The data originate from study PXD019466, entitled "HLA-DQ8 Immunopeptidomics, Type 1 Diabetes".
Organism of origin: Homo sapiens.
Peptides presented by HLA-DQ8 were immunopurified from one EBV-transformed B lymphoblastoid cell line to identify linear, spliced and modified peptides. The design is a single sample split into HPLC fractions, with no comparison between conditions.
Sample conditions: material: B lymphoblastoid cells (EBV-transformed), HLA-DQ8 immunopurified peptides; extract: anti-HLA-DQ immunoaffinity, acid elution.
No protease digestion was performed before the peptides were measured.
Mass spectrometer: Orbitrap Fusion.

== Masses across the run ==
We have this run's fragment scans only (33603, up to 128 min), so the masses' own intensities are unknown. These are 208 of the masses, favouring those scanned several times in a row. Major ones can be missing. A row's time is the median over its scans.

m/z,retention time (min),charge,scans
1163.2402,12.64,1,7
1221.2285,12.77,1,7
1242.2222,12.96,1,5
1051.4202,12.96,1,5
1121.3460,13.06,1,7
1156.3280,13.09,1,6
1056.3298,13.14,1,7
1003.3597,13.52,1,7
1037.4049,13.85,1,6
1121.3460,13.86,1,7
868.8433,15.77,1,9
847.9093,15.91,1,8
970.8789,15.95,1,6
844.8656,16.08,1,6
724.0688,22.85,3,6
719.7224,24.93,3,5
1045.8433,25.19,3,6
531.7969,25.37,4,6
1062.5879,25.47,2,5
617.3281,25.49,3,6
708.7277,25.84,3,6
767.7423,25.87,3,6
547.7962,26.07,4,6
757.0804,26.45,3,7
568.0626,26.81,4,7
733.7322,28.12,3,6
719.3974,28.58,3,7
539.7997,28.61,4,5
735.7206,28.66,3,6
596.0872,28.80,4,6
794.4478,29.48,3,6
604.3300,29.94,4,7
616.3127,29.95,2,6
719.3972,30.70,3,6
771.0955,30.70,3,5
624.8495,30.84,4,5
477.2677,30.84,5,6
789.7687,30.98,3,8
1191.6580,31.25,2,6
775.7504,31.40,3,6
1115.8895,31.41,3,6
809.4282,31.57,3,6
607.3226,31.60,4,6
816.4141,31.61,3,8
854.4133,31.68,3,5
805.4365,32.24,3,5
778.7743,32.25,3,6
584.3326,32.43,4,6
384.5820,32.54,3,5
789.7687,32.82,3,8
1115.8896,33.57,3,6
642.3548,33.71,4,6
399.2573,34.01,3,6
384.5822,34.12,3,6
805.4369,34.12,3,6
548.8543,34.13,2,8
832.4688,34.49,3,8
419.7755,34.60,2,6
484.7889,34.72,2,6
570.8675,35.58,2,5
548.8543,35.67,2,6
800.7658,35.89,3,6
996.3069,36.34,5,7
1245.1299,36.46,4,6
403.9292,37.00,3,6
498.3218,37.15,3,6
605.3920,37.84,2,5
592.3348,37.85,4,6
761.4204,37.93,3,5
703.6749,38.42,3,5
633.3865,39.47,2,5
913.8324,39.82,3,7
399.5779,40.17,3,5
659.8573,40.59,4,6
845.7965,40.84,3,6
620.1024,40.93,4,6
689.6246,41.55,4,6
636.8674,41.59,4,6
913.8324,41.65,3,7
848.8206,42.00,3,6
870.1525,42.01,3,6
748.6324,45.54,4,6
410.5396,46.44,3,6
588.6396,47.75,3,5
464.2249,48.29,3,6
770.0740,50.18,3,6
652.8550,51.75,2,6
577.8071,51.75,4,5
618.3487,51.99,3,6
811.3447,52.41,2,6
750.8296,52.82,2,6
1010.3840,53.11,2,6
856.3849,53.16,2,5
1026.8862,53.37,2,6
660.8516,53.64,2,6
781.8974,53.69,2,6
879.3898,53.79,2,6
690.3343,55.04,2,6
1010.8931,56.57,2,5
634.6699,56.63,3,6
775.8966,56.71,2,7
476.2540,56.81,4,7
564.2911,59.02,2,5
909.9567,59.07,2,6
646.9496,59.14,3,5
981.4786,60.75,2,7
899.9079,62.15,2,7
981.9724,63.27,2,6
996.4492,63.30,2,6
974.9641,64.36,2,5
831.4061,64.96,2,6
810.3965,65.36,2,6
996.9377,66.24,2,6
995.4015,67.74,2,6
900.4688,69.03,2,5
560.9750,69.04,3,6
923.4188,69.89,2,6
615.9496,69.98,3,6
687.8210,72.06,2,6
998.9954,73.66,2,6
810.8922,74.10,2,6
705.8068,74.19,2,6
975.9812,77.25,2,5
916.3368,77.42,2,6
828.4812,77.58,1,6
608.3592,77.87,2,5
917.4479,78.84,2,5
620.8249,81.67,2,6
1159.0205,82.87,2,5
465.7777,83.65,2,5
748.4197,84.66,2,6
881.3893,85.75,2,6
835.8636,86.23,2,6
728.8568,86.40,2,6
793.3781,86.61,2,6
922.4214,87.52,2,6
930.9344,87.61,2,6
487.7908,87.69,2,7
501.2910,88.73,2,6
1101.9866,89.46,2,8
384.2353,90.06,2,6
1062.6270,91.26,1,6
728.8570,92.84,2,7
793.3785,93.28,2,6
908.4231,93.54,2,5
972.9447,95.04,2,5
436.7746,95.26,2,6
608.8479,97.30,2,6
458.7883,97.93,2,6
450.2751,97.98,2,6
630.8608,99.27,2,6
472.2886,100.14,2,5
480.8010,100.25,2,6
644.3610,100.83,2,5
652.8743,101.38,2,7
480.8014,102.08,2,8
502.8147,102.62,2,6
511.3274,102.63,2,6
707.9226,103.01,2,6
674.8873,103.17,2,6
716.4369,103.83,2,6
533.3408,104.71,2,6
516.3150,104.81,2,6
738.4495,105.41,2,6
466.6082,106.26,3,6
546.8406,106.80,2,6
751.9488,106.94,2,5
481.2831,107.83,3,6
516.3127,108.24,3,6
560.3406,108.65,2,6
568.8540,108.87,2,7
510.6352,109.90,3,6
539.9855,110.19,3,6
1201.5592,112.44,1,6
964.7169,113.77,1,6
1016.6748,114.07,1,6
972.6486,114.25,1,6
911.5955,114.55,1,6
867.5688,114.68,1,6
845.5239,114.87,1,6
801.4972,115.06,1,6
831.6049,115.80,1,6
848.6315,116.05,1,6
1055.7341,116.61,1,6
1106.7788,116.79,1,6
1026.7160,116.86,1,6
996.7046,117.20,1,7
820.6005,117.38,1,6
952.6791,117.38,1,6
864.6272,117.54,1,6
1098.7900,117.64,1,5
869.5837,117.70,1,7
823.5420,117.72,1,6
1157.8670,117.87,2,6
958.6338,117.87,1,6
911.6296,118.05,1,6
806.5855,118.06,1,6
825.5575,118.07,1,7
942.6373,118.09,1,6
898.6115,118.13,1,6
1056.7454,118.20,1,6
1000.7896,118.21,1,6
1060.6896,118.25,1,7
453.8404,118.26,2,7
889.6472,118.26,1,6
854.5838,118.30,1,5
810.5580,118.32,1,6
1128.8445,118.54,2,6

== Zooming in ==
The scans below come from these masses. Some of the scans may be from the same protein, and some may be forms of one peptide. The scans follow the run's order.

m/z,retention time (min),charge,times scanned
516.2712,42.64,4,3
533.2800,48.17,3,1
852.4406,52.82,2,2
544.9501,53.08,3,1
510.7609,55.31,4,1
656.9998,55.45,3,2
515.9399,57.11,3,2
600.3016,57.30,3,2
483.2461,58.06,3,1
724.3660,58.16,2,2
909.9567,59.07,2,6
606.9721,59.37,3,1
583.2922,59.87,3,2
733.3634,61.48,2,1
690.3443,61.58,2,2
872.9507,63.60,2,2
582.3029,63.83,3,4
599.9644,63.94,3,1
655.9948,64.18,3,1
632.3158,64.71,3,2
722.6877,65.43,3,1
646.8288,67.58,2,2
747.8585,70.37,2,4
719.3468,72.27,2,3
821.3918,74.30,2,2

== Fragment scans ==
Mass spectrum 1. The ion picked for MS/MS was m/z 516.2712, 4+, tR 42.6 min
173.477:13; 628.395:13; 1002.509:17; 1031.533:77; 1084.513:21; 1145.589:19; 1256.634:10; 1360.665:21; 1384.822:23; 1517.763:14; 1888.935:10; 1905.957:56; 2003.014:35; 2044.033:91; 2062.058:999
Ions assigned:
ion	m/z
y8	1084.51
y10	1360.67
y14	1905.96
y14-NH3	1888.94
precursor^2	1031.53
precursor	2062.06
Candidate: RFLERYIYNREEFAR (0.60)
Source protein: HLA class II histocompatibility antigen, DP beta 1 chain (HLA-DPB1, P04440), if the peptide is right

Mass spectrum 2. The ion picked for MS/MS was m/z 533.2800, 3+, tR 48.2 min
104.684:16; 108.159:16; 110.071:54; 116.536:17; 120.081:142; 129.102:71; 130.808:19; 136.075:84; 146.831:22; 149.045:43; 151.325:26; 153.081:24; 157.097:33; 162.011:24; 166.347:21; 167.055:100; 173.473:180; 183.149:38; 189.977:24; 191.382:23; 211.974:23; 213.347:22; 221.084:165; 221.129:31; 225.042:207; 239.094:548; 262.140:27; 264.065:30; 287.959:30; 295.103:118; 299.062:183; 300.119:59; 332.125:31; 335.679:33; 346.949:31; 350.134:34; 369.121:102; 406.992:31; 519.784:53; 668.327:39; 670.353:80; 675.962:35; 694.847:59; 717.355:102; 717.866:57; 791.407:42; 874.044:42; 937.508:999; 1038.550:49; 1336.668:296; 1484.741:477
Ions assigned:
ion	m/z
y2	262.14
y6	670.35
y6^2	335.68
y9	937.51
y10	1038.55
y10^2	519.78
y14	1484.74
y1-H2O	129.10
b14-H2O^2	717.36
a2	183.15
internal PSD	300.12
internal SDF-H2O	332.13
internal SDF	350.13
immonium H	110.07
immonium F	120.08
Candidate: LPSDFTPAVHASLDK (0.90)
Source protein: Hemoglobin subunit alpha (HBA, P01966, Bos taurus) (or a close relative), a common contaminant

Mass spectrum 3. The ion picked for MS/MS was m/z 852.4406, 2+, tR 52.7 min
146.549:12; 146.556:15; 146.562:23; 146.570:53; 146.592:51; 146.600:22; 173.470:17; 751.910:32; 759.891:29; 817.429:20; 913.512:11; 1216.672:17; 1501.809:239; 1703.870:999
Ions assigned:
ion	m/z
y9	913.51
y11	1216.67
y14	1501.81
precursor	1703.87
Candidate: SDVGEFRAVTELGRPA (0.60)
Source protein: HLA class II histocompatibility antigen, DP beta 1 chain (HLA-DPB1, P04440), if the peptide is right

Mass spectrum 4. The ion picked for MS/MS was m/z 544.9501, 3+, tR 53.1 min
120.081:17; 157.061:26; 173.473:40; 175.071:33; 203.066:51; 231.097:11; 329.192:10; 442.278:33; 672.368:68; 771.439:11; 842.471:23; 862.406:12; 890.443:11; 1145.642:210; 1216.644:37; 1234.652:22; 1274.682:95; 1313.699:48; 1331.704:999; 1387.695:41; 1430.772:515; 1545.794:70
Ions assigned:
ion	m/z
y3	329.19
y4	442.28
y6	672.37
y7	771.44
y8	842.47
y10	1145.64
y11	1274.68
y12	1331.70
y13	1430.77
y14	1545.79
b2	203.07
b8	862.41
y12-H2O	1313.70
a2	175.07
internal TE	231.10
immonium F	120.08
Candidate: SDVGEFRAVTELGRP (0.99)
Source protein: HLA class II histocompatibility antigen, DP beta 1 chain (HLA-DPB1, P04440) (or a close relative)

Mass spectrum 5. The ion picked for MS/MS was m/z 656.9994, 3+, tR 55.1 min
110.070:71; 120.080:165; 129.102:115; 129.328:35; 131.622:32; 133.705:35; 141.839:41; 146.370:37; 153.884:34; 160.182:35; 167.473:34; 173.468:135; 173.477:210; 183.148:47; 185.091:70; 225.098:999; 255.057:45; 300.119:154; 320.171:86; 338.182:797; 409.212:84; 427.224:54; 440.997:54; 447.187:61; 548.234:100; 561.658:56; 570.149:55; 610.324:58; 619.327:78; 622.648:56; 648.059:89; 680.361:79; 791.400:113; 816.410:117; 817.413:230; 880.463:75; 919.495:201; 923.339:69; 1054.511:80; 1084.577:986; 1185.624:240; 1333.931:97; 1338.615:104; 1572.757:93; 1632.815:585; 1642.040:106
Ions assigned:
ion	m/z
y3	409.21
y6	680.36
y7	817.41
y10	1084.58
y11	1185.62
y15^2	816.41
b2	225.10
b3	338.18
b3-H2O	320.17
internal PS	185.09
internal PSD	300.12
internal PSDF	447.19
internal PSDFT	548.23
immonium H	110.07
immonium F	120.08
Candidate: SHLPSDFTPAVHASLDKF (0.90)
Source protein: Hemoglobin subunit alpha (HBA, P01966, Bos taurus) (or a close relative), a common contaminant

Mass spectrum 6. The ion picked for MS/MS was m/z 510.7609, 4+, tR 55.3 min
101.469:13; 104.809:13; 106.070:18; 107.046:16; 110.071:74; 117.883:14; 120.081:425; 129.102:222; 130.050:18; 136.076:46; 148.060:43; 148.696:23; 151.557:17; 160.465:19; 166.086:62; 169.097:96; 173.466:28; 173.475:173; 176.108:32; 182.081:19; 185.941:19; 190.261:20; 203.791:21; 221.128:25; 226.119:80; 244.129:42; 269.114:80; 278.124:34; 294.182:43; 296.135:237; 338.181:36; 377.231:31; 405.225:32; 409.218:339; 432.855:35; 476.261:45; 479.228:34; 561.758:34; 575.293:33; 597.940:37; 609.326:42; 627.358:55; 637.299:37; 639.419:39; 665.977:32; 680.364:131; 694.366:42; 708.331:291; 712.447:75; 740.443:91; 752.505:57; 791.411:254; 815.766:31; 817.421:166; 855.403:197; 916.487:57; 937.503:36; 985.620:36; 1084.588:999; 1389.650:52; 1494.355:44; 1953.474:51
Compared with scan 5, the neutral mass is about 71.04 Da heavier. Recurring here: that scan's y6, y7 and y10. Shifted by that mass: scan 5's b2 to 296.14 (b3 here), b3 to 409.22 (b4 here).
Ions assigned:
ion	m/z
y1	166.09
y2	294.18
y5	609.33
y6	680.36
y7	817.42
y8	916.49
y10	1084.59
b3	296.14
b4	409.22
b7	708.33
b8	855.40
b3-H2O	278.12
b6-H2O	575.29
internal PA	169.10
internal DK	244.13
internal SHL	338.18
internal PAVH	405.23
internal PAVHA	476.26
immonium H	110.07
immonium F	120.08
Candidate: ASHLPSDFTPAVHASLDKF (0.99)
Source protein: Hemoglobin subunit alpha (HBA, P01966, Bos taurus) (or a close relative), a common contaminant

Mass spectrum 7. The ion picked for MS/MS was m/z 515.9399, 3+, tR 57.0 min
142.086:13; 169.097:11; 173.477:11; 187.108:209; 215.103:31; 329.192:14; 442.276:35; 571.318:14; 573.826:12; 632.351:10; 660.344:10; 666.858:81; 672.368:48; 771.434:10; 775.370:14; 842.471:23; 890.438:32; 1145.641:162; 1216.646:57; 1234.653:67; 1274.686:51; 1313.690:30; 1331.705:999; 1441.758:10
Against scan 4, this peptide measures about 87.03 Da lighter. Recurring here: scan 4's y3, y4, y6, y7, y8, y10, y11 and y12. Moved by the same mass: scan 4's b8 to 775.37 (b7 here).
Ions assigned:
ion	m/z
y3	329.19
y4	442.28
y5	571.32
y6	672.37
y7	771.43
y8	842.47
y10	1145.64
y11	1274.69
y12	1331.71
b2	215.10
b7	775.37
y12-H2O	1313.69
a2	187.11
Candidate: DVGEFRAVTELGRP (0.99)
Source protein: HLA class II histocompatibility antigen, DP beta 1 chain (HLA-DPB1, P04440) (or a close relative)

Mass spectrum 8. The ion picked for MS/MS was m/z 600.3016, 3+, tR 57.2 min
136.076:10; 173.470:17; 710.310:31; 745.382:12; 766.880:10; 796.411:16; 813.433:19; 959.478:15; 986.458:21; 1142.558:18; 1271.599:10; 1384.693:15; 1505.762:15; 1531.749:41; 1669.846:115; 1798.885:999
Ions assigned:
ion	m/z
y5	710.31
y7	986.46
y8	1142.56
y9	1271.60
y10	1384.69
y11	1531.75
b6	813.43
y12-H2O	1669.85
b6-NH3	796.41
b7-NH3	959.48
b11-NH3	1505.76
precursor	1798.89
immonium Y	136.08
Candidate: [-17.0265]-QRFLERYIYNREE (0.99)
Source protein: HLA class II histocompatibility antigen, DP beta 1 chain (HLA-DPB1, P04440)

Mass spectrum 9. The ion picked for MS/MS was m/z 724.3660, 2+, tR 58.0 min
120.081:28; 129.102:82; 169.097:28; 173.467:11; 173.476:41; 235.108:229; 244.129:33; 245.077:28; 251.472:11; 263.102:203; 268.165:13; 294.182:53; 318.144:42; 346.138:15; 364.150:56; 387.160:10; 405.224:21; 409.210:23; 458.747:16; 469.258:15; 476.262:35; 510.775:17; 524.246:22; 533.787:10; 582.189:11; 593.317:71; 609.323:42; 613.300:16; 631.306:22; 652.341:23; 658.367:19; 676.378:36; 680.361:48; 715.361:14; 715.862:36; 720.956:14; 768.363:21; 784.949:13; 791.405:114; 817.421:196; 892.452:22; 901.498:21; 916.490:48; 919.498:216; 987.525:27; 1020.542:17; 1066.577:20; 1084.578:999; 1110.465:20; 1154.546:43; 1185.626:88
Against scan 5, this peptide measures about 521.26 Da lighter. The peaks in common include that scan's y3, y6, y7, y10 and y11.
Ions assigned:
ion	m/z
y2	294.18
y3	409.21
y5	609.32
y6	680.36
y7	817.42
y8	916.49
y8^2	458.75
y9	987.53
y10	1084.58
y11	1185.63
y11^2	593.32
b2	263.10
b3	364.15
b6	631.31
b7	768.36
b11	1154.55
y10-H2O	1066.58
y10-H2O^2	533.79
b3-H2O	346.14
b6-H2O	613.30
a2	235.11
precursor-H2O^2	715.36
internal PA	169.10
internal DK	244.13
internal PAV	268.17
internal PAVH	405.22
internal PAVHA	476.26
immonium F	120.08
Candidate: DFTPAVHASLDKF (0.99)
Source protein: Hemoglobin subunit alpha (HBA, P01966, Bos taurus) (or a close relative), a common contaminant

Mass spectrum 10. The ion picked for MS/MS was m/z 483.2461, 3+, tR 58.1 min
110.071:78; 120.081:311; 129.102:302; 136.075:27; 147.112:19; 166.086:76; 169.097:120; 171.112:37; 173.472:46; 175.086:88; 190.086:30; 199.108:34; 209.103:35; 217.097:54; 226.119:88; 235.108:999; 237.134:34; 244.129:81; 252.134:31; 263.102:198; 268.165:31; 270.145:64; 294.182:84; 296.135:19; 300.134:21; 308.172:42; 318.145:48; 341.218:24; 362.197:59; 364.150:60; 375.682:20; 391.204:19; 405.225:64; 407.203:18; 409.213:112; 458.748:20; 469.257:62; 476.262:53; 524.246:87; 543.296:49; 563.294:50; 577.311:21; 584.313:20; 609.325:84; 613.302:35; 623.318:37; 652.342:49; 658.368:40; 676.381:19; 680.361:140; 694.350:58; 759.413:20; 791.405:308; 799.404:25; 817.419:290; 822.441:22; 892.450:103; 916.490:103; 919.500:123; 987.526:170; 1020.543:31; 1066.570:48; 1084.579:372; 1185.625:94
Same neutral mass as scan 9, at another charge and at about the same time. Shared peaks include that scan's y5, y6, y7, y8, y8^2, y9, y10 and y11.
Ions assigned:
ion	m/z
y1	166.09
y2	294.18
y5	609.33
y6	680.36
y7	817.42
y8	916.49
y8^2	458.75
y9	987.53
y10	1084.58
y10^3	362.20
y11	1185.63
b2	263.10
b3	364.15
y7-H2O	799.40
y10-H2O	1066.57
y11-H2O^2	584.31
b6-H2O	613.30
b7-H2O^2	375.68
a2	235.11
internal PA	169.10
internal AV	171.11
internal TP	199.11
internal HA	209.10
internal VH	237.13
internal DK	244.13
internal TPA-H2O	252.13
internal PAV	268.17
internal TPA	270.15
internal HAS	296.14
internal AVH	308.17
internal PAVH	405.23
internal PAVHA	476.26
internal PAVHAS	563.29
immonium H	110.07
immonium F	120.08
Candidate: DFTPAVHASLDKF (0.99)
Source protein: Hemoglobin subunit alpha (HBA, P01966, Bos taurus) (or a close relative), a common contaminant

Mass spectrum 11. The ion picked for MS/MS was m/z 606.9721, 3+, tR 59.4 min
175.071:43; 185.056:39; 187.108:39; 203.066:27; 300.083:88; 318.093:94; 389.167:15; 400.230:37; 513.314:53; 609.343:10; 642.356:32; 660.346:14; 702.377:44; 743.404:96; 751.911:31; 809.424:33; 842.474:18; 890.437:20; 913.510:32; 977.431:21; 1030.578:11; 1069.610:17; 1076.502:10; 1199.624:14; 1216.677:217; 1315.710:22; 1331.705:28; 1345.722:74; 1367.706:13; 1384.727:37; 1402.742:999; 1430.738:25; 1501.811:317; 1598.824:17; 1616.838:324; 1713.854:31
Ions assigned:
ion	m/z
y2	187.11
y4	400.23
y5	513.31
y6	642.36
y7	743.40
y8	842.47
y9	913.51
y10	1069.61
y11	1216.68
y12	1345.72
y13	1402.74
y14	1501.81
y15	1616.84
b2	203.07
b3	318.09
b9	977.43
b10	1076.50
y13-H2O	1384.73
y15-H2O	1598.82
b2-H2O	185.06
b3-H2O	300.08
a2	175.07
Candidate: DSDVGEFRAVTELGRPA (0.99)
Source protein: HLA class II histocompatibility antigen, DP beta 1 chain (HLA-DPB1, P04440)

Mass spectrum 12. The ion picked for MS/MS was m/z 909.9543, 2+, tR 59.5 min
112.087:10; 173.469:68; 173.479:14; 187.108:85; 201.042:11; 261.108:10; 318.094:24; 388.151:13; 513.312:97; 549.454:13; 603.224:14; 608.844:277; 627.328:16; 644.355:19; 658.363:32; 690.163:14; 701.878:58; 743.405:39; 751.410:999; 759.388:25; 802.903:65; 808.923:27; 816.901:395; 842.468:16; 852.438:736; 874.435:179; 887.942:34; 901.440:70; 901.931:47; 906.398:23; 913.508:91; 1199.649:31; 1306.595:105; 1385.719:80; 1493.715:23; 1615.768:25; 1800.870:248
Same neutral mass as scan 11, at another charge and at about the same time. The peaks in common include scan 11's b3, y2, y5, y7, y8 and y9.
Ions assigned:
ion	m/z
y2	187.11
y5	513.31
y7	743.41
y8	842.47
y9	913.51
y11^2	608.84
y13^2	701.88
y14^2	751.41
y15^2	808.92
y16^2	852.44
b3	318.09
b6	603.22
b8	906.40
b12	1306.60
b15^2	816.90
y11-NH3	1199.65
y13-NH3	1385.72
b15-NH3	1615.77
precursor-NH3^2	901.44
immonium R-NH3	112.09
Candidate: DSDVGEFRAVTELGRPA (0.99)
Source protein: HLA class II histocompatibility antigen, DP beta 1 chain (HLA-DPB1, P04440)

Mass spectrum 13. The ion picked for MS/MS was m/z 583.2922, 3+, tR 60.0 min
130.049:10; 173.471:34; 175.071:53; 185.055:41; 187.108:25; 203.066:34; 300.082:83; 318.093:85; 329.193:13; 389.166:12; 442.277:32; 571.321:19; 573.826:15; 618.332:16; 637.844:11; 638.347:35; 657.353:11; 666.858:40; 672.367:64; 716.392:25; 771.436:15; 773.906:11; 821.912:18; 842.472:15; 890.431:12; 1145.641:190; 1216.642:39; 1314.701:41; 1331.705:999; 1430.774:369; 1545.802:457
Compared with scan 12, this peptide measures about 71.04 Da lighter. Recurring here: that scan's b3. Shifted by that mass: scan 12's y5 to 442.28 (y4 here), y7 to 672.37 (y6 here), y8 to 771.44 (y7 here), y9 to 842.47 (y8 here).
Ions assigned:
ion	m/z
y3	329.19
y4	442.28
y5	571.32
y6	672.37
y7	771.44
y8	842.47
y10	1145.64
y11^2	637.84
y12	1331.71
y13	1430.77
y14	1545.80
b2	203.07
b3	318.09
y12-H2O^2	657.35
b2-H2O	185.06
b3-H2O	300.08
a2	175.07
Candidate: DSDVGEFRAVTELGRP (0.99)
Source protein: HLA class II histocompatibility antigen, DP beta 1 chain (HLA-DPB1, P04440) (or a close relative)

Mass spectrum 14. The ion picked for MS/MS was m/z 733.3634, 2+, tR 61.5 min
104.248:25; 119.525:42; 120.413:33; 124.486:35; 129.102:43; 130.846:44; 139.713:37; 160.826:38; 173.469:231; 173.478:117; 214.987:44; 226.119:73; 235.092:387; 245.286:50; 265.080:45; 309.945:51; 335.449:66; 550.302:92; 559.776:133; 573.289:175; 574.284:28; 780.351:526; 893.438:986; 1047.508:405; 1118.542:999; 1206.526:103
Ions assigned:
ion	m/z
y2	235.09
y6	573.29
b5	550.30
b7	780.35
b8	893.44
b10	1047.51
b11	1118.54
b11^2	559.78
internal PGA	226.12
Candidate: AVEHLDDLPGALSE (0.90)
Source protein: Hemoglobin subunit alpha (HBA, P01966, Bos taurus) (or a close relative), a common contaminant

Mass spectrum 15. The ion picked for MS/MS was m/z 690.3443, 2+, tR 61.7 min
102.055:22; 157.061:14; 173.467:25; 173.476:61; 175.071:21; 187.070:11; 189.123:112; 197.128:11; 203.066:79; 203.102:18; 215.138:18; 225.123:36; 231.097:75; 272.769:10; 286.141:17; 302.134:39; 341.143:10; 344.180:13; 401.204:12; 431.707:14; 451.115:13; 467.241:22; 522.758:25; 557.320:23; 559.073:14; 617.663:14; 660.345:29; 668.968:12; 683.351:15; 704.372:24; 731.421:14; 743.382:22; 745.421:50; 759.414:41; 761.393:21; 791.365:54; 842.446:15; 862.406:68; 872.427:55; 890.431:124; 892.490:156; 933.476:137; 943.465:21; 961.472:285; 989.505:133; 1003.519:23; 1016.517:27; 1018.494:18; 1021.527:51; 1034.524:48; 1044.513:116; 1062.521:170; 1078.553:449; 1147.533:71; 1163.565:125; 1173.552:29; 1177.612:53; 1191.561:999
Compared with scan 4, the neutral mass is about 253.15 Da lighter. The peaks in common include scan 4's b2 and b8. Shifted by that mass: that scan's y4 to 189.12 (y2 here), y10 to 892.49 (y8 here), y11 to 1021.53 (y9 here), y12 to 1078.55 (y10 here), y13 to 1177.61 (y11 here).
Ions assigned:
ion	m/z
y2	189.12
y7	745.42
y8	892.49
y9	1021.53
y10	1078.55
y11	1177.61
b2	203.07
b3	302.13
b7	791.37
b8	862.41
b8^2	431.71
b9	961.47
b10	1062.52
b11	1191.56
y4-H2O	401.20
y9-H2O	1003.52
b4-H2O	341.14
b9-H2O	943.47
b10-H2O	1044.51
b10-H2O^2	522.76
b11-H2O	1173.55
a2	175.07
a9	933.48
a10	1034.52
a11	1163.57
internal GE	187.07
internal TE-CO	203.10
internal TE	231.10
internal VGE	286.14
internal TEL	344.18
immonium E	102.06
Candidate: SDVGEFRAVTELG (0.99)
Source protein: HLA class II histocompatibility antigen, DP beta 1 chain (HLA-DPB1, P04440) (or a close relative)

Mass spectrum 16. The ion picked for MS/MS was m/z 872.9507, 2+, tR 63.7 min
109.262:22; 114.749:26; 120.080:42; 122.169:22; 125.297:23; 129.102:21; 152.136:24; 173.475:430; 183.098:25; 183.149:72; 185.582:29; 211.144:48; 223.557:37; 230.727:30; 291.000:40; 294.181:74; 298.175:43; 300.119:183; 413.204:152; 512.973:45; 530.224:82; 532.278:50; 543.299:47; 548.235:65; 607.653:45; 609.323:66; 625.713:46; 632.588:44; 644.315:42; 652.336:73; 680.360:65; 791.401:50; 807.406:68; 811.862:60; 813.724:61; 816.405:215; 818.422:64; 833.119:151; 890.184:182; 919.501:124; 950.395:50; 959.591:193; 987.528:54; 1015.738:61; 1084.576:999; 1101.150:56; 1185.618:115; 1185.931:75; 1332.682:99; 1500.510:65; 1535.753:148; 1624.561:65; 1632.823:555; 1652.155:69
Compared with scan 5, the neutral mass is about 224.09 Da lighter. The peaks in common include scan 5's y6, y10, y11 and y15^2.
Ions assigned:
ion	m/z
y2	294.18
y5	609.32
y6	680.36
y9	987.53
y10	1084.58
y11	1185.62
y12	1332.68
y15^2	816.41
b2	211.14
b3	298.18
b4	413.20
y15-H2O^2	807.41
a2	183.15
internal PSD	300.12
internal PSDFT	548.24
immonium F	120.08
Candidate: LPSDFTPAVHASLDKF (0.99)
Source protein: Hemoglobin subunit alpha (HBA, P01966, Bos taurus) (or a close relative), a common contaminant

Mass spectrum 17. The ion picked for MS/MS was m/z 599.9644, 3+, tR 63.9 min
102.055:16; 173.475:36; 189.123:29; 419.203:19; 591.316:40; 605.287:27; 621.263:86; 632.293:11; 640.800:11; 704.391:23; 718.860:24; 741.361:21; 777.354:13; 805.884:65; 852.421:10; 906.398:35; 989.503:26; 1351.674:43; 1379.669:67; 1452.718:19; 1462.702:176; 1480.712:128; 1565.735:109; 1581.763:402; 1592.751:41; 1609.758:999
Against scan 15, the neutral mass is about 418.20 Da heavier. The peaks in common include that scan's y2. Moved by the same mass, divided by the ion's charge: that scan's b2 to 621.26 (b5 here), b8^2 to 640.80 (b11^2 here), b9 to 1379.67 (b12 here), b10 to 1480.71 (b13 here), b11 to 1609.76 (b14 here).
Ions assigned:
ion	m/z
y2	189.12
b3	419.20
b5	621.26
b7	777.35
b8	906.40
b10^2	605.29
b11^2	640.80
b12	1379.67
b13	1480.71
b14	1609.76
b11-NH3^2	632.29
b13-H2O	1462.70
b14-NH3	1592.75
a12	1351.67
a13	1452.72
a14	1581.76
immonium E	102.06
Candidate: RFDSDVGEFRAVTELG (0.99)
Source protein: HLA class II histocompatibility antigen, DP beta 1 chain (HLA-DPB1, P04440) (or a close relative)

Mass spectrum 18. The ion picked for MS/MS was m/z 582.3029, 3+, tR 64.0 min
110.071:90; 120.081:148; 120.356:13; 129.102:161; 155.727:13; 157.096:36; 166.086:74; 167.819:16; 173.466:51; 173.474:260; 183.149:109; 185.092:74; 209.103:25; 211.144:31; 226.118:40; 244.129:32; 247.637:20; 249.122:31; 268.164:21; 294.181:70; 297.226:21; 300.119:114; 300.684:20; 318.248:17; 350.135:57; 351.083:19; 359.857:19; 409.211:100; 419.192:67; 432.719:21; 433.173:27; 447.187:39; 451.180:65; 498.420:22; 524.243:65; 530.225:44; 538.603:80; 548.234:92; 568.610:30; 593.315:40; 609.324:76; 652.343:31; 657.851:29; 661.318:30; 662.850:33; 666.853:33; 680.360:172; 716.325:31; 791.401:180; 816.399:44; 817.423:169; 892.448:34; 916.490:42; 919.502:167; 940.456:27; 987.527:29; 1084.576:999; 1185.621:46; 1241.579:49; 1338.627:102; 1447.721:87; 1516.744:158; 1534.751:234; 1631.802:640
Same neutral mass as scan 16, in a different charge state and at about the same time. Recurring here: that scan's b2, y2, y5, y6, y9, y10, y11 and y15^2.
Ions assigned:
ion	m/z
y1	166.09
y2	294.18
y3	409.21
y5	609.32
y6	680.36
y7	817.42
y8	916.49
y9	987.53
y10	1084.58
y11	1185.62
y11^2	593.32
y12^2	666.85
y13	1447.72
y14	1534.75
y15	1631.80
y15^2	816.40
b2	211.14
b6	661.32
y12-H2O^2	657.85
y14-H2O	1516.74
a2	183.15
internal PS-CO	157.10
internal PS	185.09
internal HA	209.10
internal DK	244.13
internal FT	249.12
internal PAV	268.16
internal PSD	300.12
internal SDF	350.14
internal PSDF	447.19
internal SDFT	451.18
internal PSDFT	548.23
immonium H	110.07
immonium F	120.08
Candidate: LPSDFTPAVHASLDKF (0.99)
Source protein: Hemoglobin subunit alpha (HBA, P01966, Bos taurus) (or a close relative), a common contaminant

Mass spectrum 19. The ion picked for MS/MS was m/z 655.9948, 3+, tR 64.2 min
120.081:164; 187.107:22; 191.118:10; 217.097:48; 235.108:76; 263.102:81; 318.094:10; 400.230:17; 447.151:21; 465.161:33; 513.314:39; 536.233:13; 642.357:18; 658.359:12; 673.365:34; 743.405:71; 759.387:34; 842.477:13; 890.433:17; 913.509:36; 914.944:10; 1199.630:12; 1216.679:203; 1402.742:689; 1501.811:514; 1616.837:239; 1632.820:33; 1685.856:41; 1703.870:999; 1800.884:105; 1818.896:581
Relative to scan 11, the neutral mass is about 147.07 Da heavier. Shared peaks include scan 11's y6, y7, y8, y9, y11, y13, y14 and y15. Moved by the same mass: that scan's b3 to 465.16 (b4 here).
Ions assigned:
ion	m/z
y2	187.11
y4	400.23
y5	513.31
y6	642.36
y7	743.41
y8	842.48
y9	913.51
y11	1216.68
y12^2	673.37
y13	1402.74
y14	1501.81
y15	1616.84
y16	1703.87
y17	1818.90
b2	263.10
b4	465.16
b16^2	890.43
y16-H2O	1685.86
y17-H2O	1800.88
b4-H2O	447.15
a2	235.11
internal DSD	318.09
immonium F	120.08
Candidate: FDSDVGEFRAVTELGRPA (0.99)
Source protein: HLA class II histocompatibility antigen, DP beta 1 chain (HLA-DPB1, P04440)

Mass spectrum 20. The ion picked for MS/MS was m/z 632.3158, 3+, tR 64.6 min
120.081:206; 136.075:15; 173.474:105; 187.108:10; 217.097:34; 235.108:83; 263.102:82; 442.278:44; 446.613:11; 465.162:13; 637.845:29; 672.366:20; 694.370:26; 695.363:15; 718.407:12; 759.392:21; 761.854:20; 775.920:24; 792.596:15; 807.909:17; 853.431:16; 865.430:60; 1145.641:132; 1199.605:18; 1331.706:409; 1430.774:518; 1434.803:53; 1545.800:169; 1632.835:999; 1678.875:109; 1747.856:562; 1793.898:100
Relative to scan 19, this peptide measures about 71.04 Da lighter. The peaks in common include scan 19's b2 and b4. Shifted by that mass, divided by the ion's charge: scan 19's y5 to 442.28 (y4 here), y7 to 672.37 (y6 here), y11 to 1145.64 (y10 here), y12^2 to 637.85 (y11^2 here), y13 to 1331.71 (y12 here).
Ions assigned:
ion	m/z
y4	442.28
y6	672.37
y10	1145.64
y11^2	637.85
y12	1331.71
y13	1430.77
y14	1545.80
y15	1632.84
y16	1747.86
b2	263.10
b4	465.16
y15-H2O^2	807.91
y16-H2O^2	865.43
a2	235.11
immonium F	120.08
Candidate: FDSDVGEFRAVTELGRP (0.99)
Source protein: HLA class II histocompatibility antigen, DP beta 1 chain (HLA-DPB1, P04440) (or a close relative)

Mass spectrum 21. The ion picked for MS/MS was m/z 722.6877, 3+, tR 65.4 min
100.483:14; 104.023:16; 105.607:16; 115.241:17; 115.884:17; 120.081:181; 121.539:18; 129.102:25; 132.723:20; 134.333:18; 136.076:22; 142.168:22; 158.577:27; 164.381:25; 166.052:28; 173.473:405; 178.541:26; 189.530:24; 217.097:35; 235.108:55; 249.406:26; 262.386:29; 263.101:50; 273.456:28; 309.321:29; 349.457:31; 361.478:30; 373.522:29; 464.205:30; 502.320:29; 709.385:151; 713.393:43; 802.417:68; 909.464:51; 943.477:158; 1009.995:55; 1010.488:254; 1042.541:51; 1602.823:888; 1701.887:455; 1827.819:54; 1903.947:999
Against scan 19, the neutral mass is about 200.08 Da heavier. The peaks in common include scan 19's b2. Moved by the same mass: scan 19's y5 to 713.39 (y7 here), y7 to 943.48 (y9 here), y8 to 1042.54 (y10 here), y13 to 1602.82 (y15 here), y14 to 1701.89 (y16 here).
Ions assigned:
ion	m/z
y7	713.39
y9	943.48
y10	1042.54
y15	1602.82
y16	1701.89
y18	1903.95
b2	263.10
b19^2	1010.00
a2	235.11
immonium F	120.08
Candidate: FDSDVGEFRAVTELGRPAAE (0.90)
Source protein: HLA class II histocompatibility antigen, DP beta 1 chain (HLA-DPB1, P04440)

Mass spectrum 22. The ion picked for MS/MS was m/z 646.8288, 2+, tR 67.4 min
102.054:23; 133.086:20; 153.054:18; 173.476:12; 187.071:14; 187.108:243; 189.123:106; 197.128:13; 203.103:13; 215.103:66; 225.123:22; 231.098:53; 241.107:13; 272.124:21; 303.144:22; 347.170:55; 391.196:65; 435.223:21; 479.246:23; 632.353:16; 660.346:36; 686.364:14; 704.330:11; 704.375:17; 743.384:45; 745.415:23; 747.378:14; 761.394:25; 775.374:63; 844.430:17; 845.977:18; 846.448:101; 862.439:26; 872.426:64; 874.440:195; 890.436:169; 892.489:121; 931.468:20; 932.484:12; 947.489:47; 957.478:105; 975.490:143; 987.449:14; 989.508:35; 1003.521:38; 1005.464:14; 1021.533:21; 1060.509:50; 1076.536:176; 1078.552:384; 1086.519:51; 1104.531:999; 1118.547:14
Compared with scan 15, this peptide measures about 87.03 Da lighter. Shared peaks include scan 15's y2, y7, y8, y9 and y10. Moved by the same mass: that scan's b3 to 215.10 (b2 here), b7 to 704.33 (b6 here), b8 to 775.37 (b7 here), b9 to 874.44 (b8 here), b10 to 975.49 (b9 here).
Ions assigned:
ion	m/z
y2	189.12
y7	745.42
y8	892.49
y9	1021.53
y10	1078.55
b2	215.10
b3	272.12
b6	704.33
b7	775.37
b8	874.44
b9	975.49
b10	1104.53
y9-H2O	1003.52
b9-H2O	957.48
b9-H2O^2	479.25
b10-H2O	1086.52
a2	187.11
a7	747.38
a8	846.45
a9	947.49
a10	1076.54
internal GE	187.07
internal TE-CO	203.10
internal TE	231.10
immonium E	102.05
Candidate: DVGEFRAVTELG (0.99)
Source protein: HLA class II histocompatibility antigen, DP beta 1 chain (HLA-DPB1, P04440) (or a close relative)

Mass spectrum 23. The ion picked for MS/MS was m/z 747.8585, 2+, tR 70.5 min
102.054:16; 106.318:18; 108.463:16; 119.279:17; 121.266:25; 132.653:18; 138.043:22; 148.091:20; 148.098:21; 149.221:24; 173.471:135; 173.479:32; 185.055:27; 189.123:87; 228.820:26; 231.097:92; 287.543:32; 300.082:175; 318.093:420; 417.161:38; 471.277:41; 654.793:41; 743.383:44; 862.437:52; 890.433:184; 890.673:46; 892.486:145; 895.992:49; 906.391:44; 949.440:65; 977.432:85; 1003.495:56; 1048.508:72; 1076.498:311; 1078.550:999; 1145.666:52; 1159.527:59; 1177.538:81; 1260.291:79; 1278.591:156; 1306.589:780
Relative to scan 15, this peptide measures about 115.03 Da heavier. The peaks in common include scan 15's y2, y8 and y10. Shifted by that mass: scan 15's b2 to 318.09 (b3 here), b3 to 417.16 (b4 here), b7 to 906.39 (b8 here), b8 to 977.43 (b9 here), b9 to 1076.50 (b10 here).
Ions assigned:
ion	m/z
y2	189.12
y8	892.49
y10	1078.55
b3	318.09
b4	417.16
b8	906.39
b9	977.43
b10	1076.50
b11	1177.54
b12	1306.59
b2-H2O	185.06
b3-H2O	300.08
b11-H2O	1159.53
a9	949.44
a10	1048.51
a12	1278.59
internal TE	231.10
immonium E	102.05
Candidate: DSDVGEFRAVTELG (0.99)
Source protein: HLA class II histocompatibility antigen, DP beta 1 chain (HLA-DPB1, P04440) (or a close relative)

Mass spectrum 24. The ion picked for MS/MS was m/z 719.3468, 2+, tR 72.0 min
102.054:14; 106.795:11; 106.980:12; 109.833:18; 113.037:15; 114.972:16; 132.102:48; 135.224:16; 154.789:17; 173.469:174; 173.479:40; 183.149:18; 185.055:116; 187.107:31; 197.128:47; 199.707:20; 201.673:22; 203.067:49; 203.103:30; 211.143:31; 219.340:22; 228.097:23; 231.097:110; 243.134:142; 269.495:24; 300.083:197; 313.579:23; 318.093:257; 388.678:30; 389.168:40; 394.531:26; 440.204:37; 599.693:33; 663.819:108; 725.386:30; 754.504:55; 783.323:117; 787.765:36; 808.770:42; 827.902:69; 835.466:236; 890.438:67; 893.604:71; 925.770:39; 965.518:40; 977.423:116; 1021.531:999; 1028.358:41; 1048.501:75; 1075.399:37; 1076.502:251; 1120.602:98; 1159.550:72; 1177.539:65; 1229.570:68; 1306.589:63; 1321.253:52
Against scan 23, this peptide measures about 57.02 Da lighter. Shared peaks include scan 23's b3, b9, b10, b11 and b12. Moved by the same mass: scan 23's y2 to 132.10 (y1 here), y8 to 835.47 (y7 here), y10 to 1021.53 (y9 here).
Ions assigned:
ion	m/z
y1	132.10
y7	835.47
y9	1021.53
y10	1120.60
b2	203.07
b3	318.09
b9	977.42
b10	1076.50
b11	1177.54
b12	1306.59
y2-H2O	243.13
b2-H2O	185.06
b3-H2O	300.08
a10	1048.50
internal TE-CO	203.10
internal TE	231.10
immonium E	102.05
Candidate: DSDVGEFRAVTEL (0.99)
Source protein: HLA class II histocompatibility antigen, DP beta 1 chain (HLA-DPB1, P04440) (or a close relative)

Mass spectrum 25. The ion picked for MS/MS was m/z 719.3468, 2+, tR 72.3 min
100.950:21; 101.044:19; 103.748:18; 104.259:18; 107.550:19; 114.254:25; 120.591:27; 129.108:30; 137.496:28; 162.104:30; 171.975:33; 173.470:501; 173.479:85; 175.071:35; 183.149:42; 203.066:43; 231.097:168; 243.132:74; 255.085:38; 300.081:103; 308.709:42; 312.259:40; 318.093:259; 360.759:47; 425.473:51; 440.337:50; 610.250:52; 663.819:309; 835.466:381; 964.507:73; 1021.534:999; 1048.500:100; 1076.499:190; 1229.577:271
The same precursor as scan 24 and at about the same time. Recurring here: that scan's b2, b3, b10, y7 and y9.
Ions assigned:
ion	m/z
y7	835.47
y8	964.51
y9	1021.53
b2	203.07
b3	318.09
b10	1076.50
y2-H2O	243.13
b3-H2O	300.08
a2	175.07
a10	1048.50
internal TE	231.10
Candidate: DSDVGEFRAVTEL (0.99)
Source protein: HLA class II histocompatibility antigen, DP beta 1 chain (HLA-DPB1, P04440) (or a close relative)

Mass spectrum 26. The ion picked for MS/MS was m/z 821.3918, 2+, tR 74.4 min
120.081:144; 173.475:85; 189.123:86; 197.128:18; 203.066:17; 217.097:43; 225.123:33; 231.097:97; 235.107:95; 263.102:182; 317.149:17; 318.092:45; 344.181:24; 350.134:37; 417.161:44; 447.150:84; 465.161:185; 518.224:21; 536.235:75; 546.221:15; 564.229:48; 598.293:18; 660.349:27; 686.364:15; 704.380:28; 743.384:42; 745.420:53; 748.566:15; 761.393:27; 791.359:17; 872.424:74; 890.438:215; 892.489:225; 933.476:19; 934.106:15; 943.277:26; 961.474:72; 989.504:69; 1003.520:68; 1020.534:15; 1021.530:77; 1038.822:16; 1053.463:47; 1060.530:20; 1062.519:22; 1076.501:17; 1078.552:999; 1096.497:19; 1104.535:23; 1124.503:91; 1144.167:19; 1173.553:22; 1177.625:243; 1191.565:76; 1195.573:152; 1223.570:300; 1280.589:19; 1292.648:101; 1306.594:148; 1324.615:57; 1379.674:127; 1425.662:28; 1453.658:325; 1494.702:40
Relative to scan 23, the neutral mass is about 147.07 Da heavier. Shared peaks include scan 23's y2, y8 and y10. Moved by the same mass: scan 23's b3 to 465.16 (b4 here), b4 to 564.23 (b5 here), b8 to 1053.46 (b9 here), b9 to 1124.50 (b10 here), b10 to 1223.57 (b11 here).
Ions assigned:
ion	m/z
y2	189.12
y7	745.42
y8	892.49
y9	1021.53
y10	1078.55
y11	1177.63
y12	1292.65
y13	1379.67
y14	1494.70
b2	263.10
b3	350.13
b4	465.16
b5	564.23
b9	1053.46
b10	1124.50
b11	1223.57
b12	1324.62
b13	1453.66
y9-H2O	1003.52
b4-H2O	447.15
b5-H2O	546.22
b9-H2O^2	518.22
b12-H2O	1306.59
a2	235.11
a5	536.24
a11	1195.57
a13	1425.66
internal DS	203.07
internal TE	231.10
internal DSD	318.09
internal TEL	344.18
internal DSDV	417.16
immonium F	120.08
Candidate: FDSDVGEFRAVTELG (0.99)
Source protein: HLA class II histocompatibility antigen, DP beta 1 chain (HLA-DPB1, P04440) (or a close relative)

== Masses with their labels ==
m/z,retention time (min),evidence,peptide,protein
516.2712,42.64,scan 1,RFLERYIYNREEFAR (uncertain),"HLA-DPB1, if the peptide is right"
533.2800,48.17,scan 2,LPSDFTPAVHASLDK,"HBA of Bos taurus (or a close relative), a contaminant"
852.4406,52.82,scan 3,SDVGEFRAVTELGRPA (uncertain),"HLA-DPB1, if the peptide is right"
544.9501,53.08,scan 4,SDVGEFRAVTELGRP,HLA-DPB1 (or a close relative)
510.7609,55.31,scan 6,ASHLPSDFTPAVHASLDKF,"HBA of Bos taurus (or a close relative), a contaminant"
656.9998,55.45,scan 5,SHLPSDFTPAVHASLDKF,"HBA of Bos taurus (or a close relative), a contaminant"
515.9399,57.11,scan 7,DVGEFRAVTELGRP,HLA-DPB1 (or a close relative)
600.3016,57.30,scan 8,[-17.0265]-QRFLERYIYNREE,HLA-DPB1
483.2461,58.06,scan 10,DFTPAVHASLDKF,"HBA of Bos taurus (or a close relative), a contaminant"
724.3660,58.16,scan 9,DFTPAVHASLDKF,"HBA of Bos taurus (or a close relative), a contaminant"
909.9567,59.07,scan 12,DSDVGEFRAVTELGRPA,HLA-DPB1
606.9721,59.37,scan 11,DSDVGEFRAVTELGRPA,HLA-DPB1
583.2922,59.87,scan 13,DSDVGEFRAVTELGRP,HLA-DPB1 (or a close relative)
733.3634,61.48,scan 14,AVEHLDDLPGALSE,"HBA of Bos taurus (or a close relative), a contaminant"
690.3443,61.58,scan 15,SDVGEFRAVTELG,HLA-DPB1 (or a close relative)
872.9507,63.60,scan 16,LPSDFTPAVHASLDKF,"HBA of Bos taurus (or a close relative), a contaminant"
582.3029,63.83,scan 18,LPSDFTPAVHASLDKF,"HBA of Bos taurus (or a close relative), a contaminant"
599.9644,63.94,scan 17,RFDSDVGEFRAVTELG,HLA-DPB1 (or a close relative)
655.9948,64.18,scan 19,FDSDVGEFRAVTELGRPA,HLA-DPB1
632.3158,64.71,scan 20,FDSDVGEFRAVTELGRP,HLA-DPB1 (or a close relative)
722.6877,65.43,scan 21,FDSDVGEFRAVTELGRPAAE,HLA-DPB1
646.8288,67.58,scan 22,DVGEFRAVTELG,HLA-DPB1 (or a close relative)
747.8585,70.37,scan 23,DSDVGEFRAVTELG,HLA-DPB1 (or a close relative)
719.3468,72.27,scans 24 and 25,DSDVGEFRAVTEL,HLA-DPB1 (or a close relative)
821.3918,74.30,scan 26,FDSDVGEFRAVTELG,HLA-DPB1 (or a close relative)

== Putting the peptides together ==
- Scans 2, 5, 6, 9, 10, 14, 16 and 18: 6 peptides of Hemoglobin subunit alpha (HBA, P01966, Bos taurus), a common contaminant. These scans cover residues 70-83 and 111-129 of its 142 residues.
- Scans 4, 7, 8, 11, 12, 13, 15, 17, 19, 20, 21, 22, 23, 24, 25 and 26: 14 peptides of HLA class II histocompatibility antigen, DP beta 1 chain (HLA-DPB1, P04440). These scans cover residues 51-63 and 66-86 of its 258 residues. 10 of the peptides could also come from a close relative. Scans 1 and 3 may belong here too.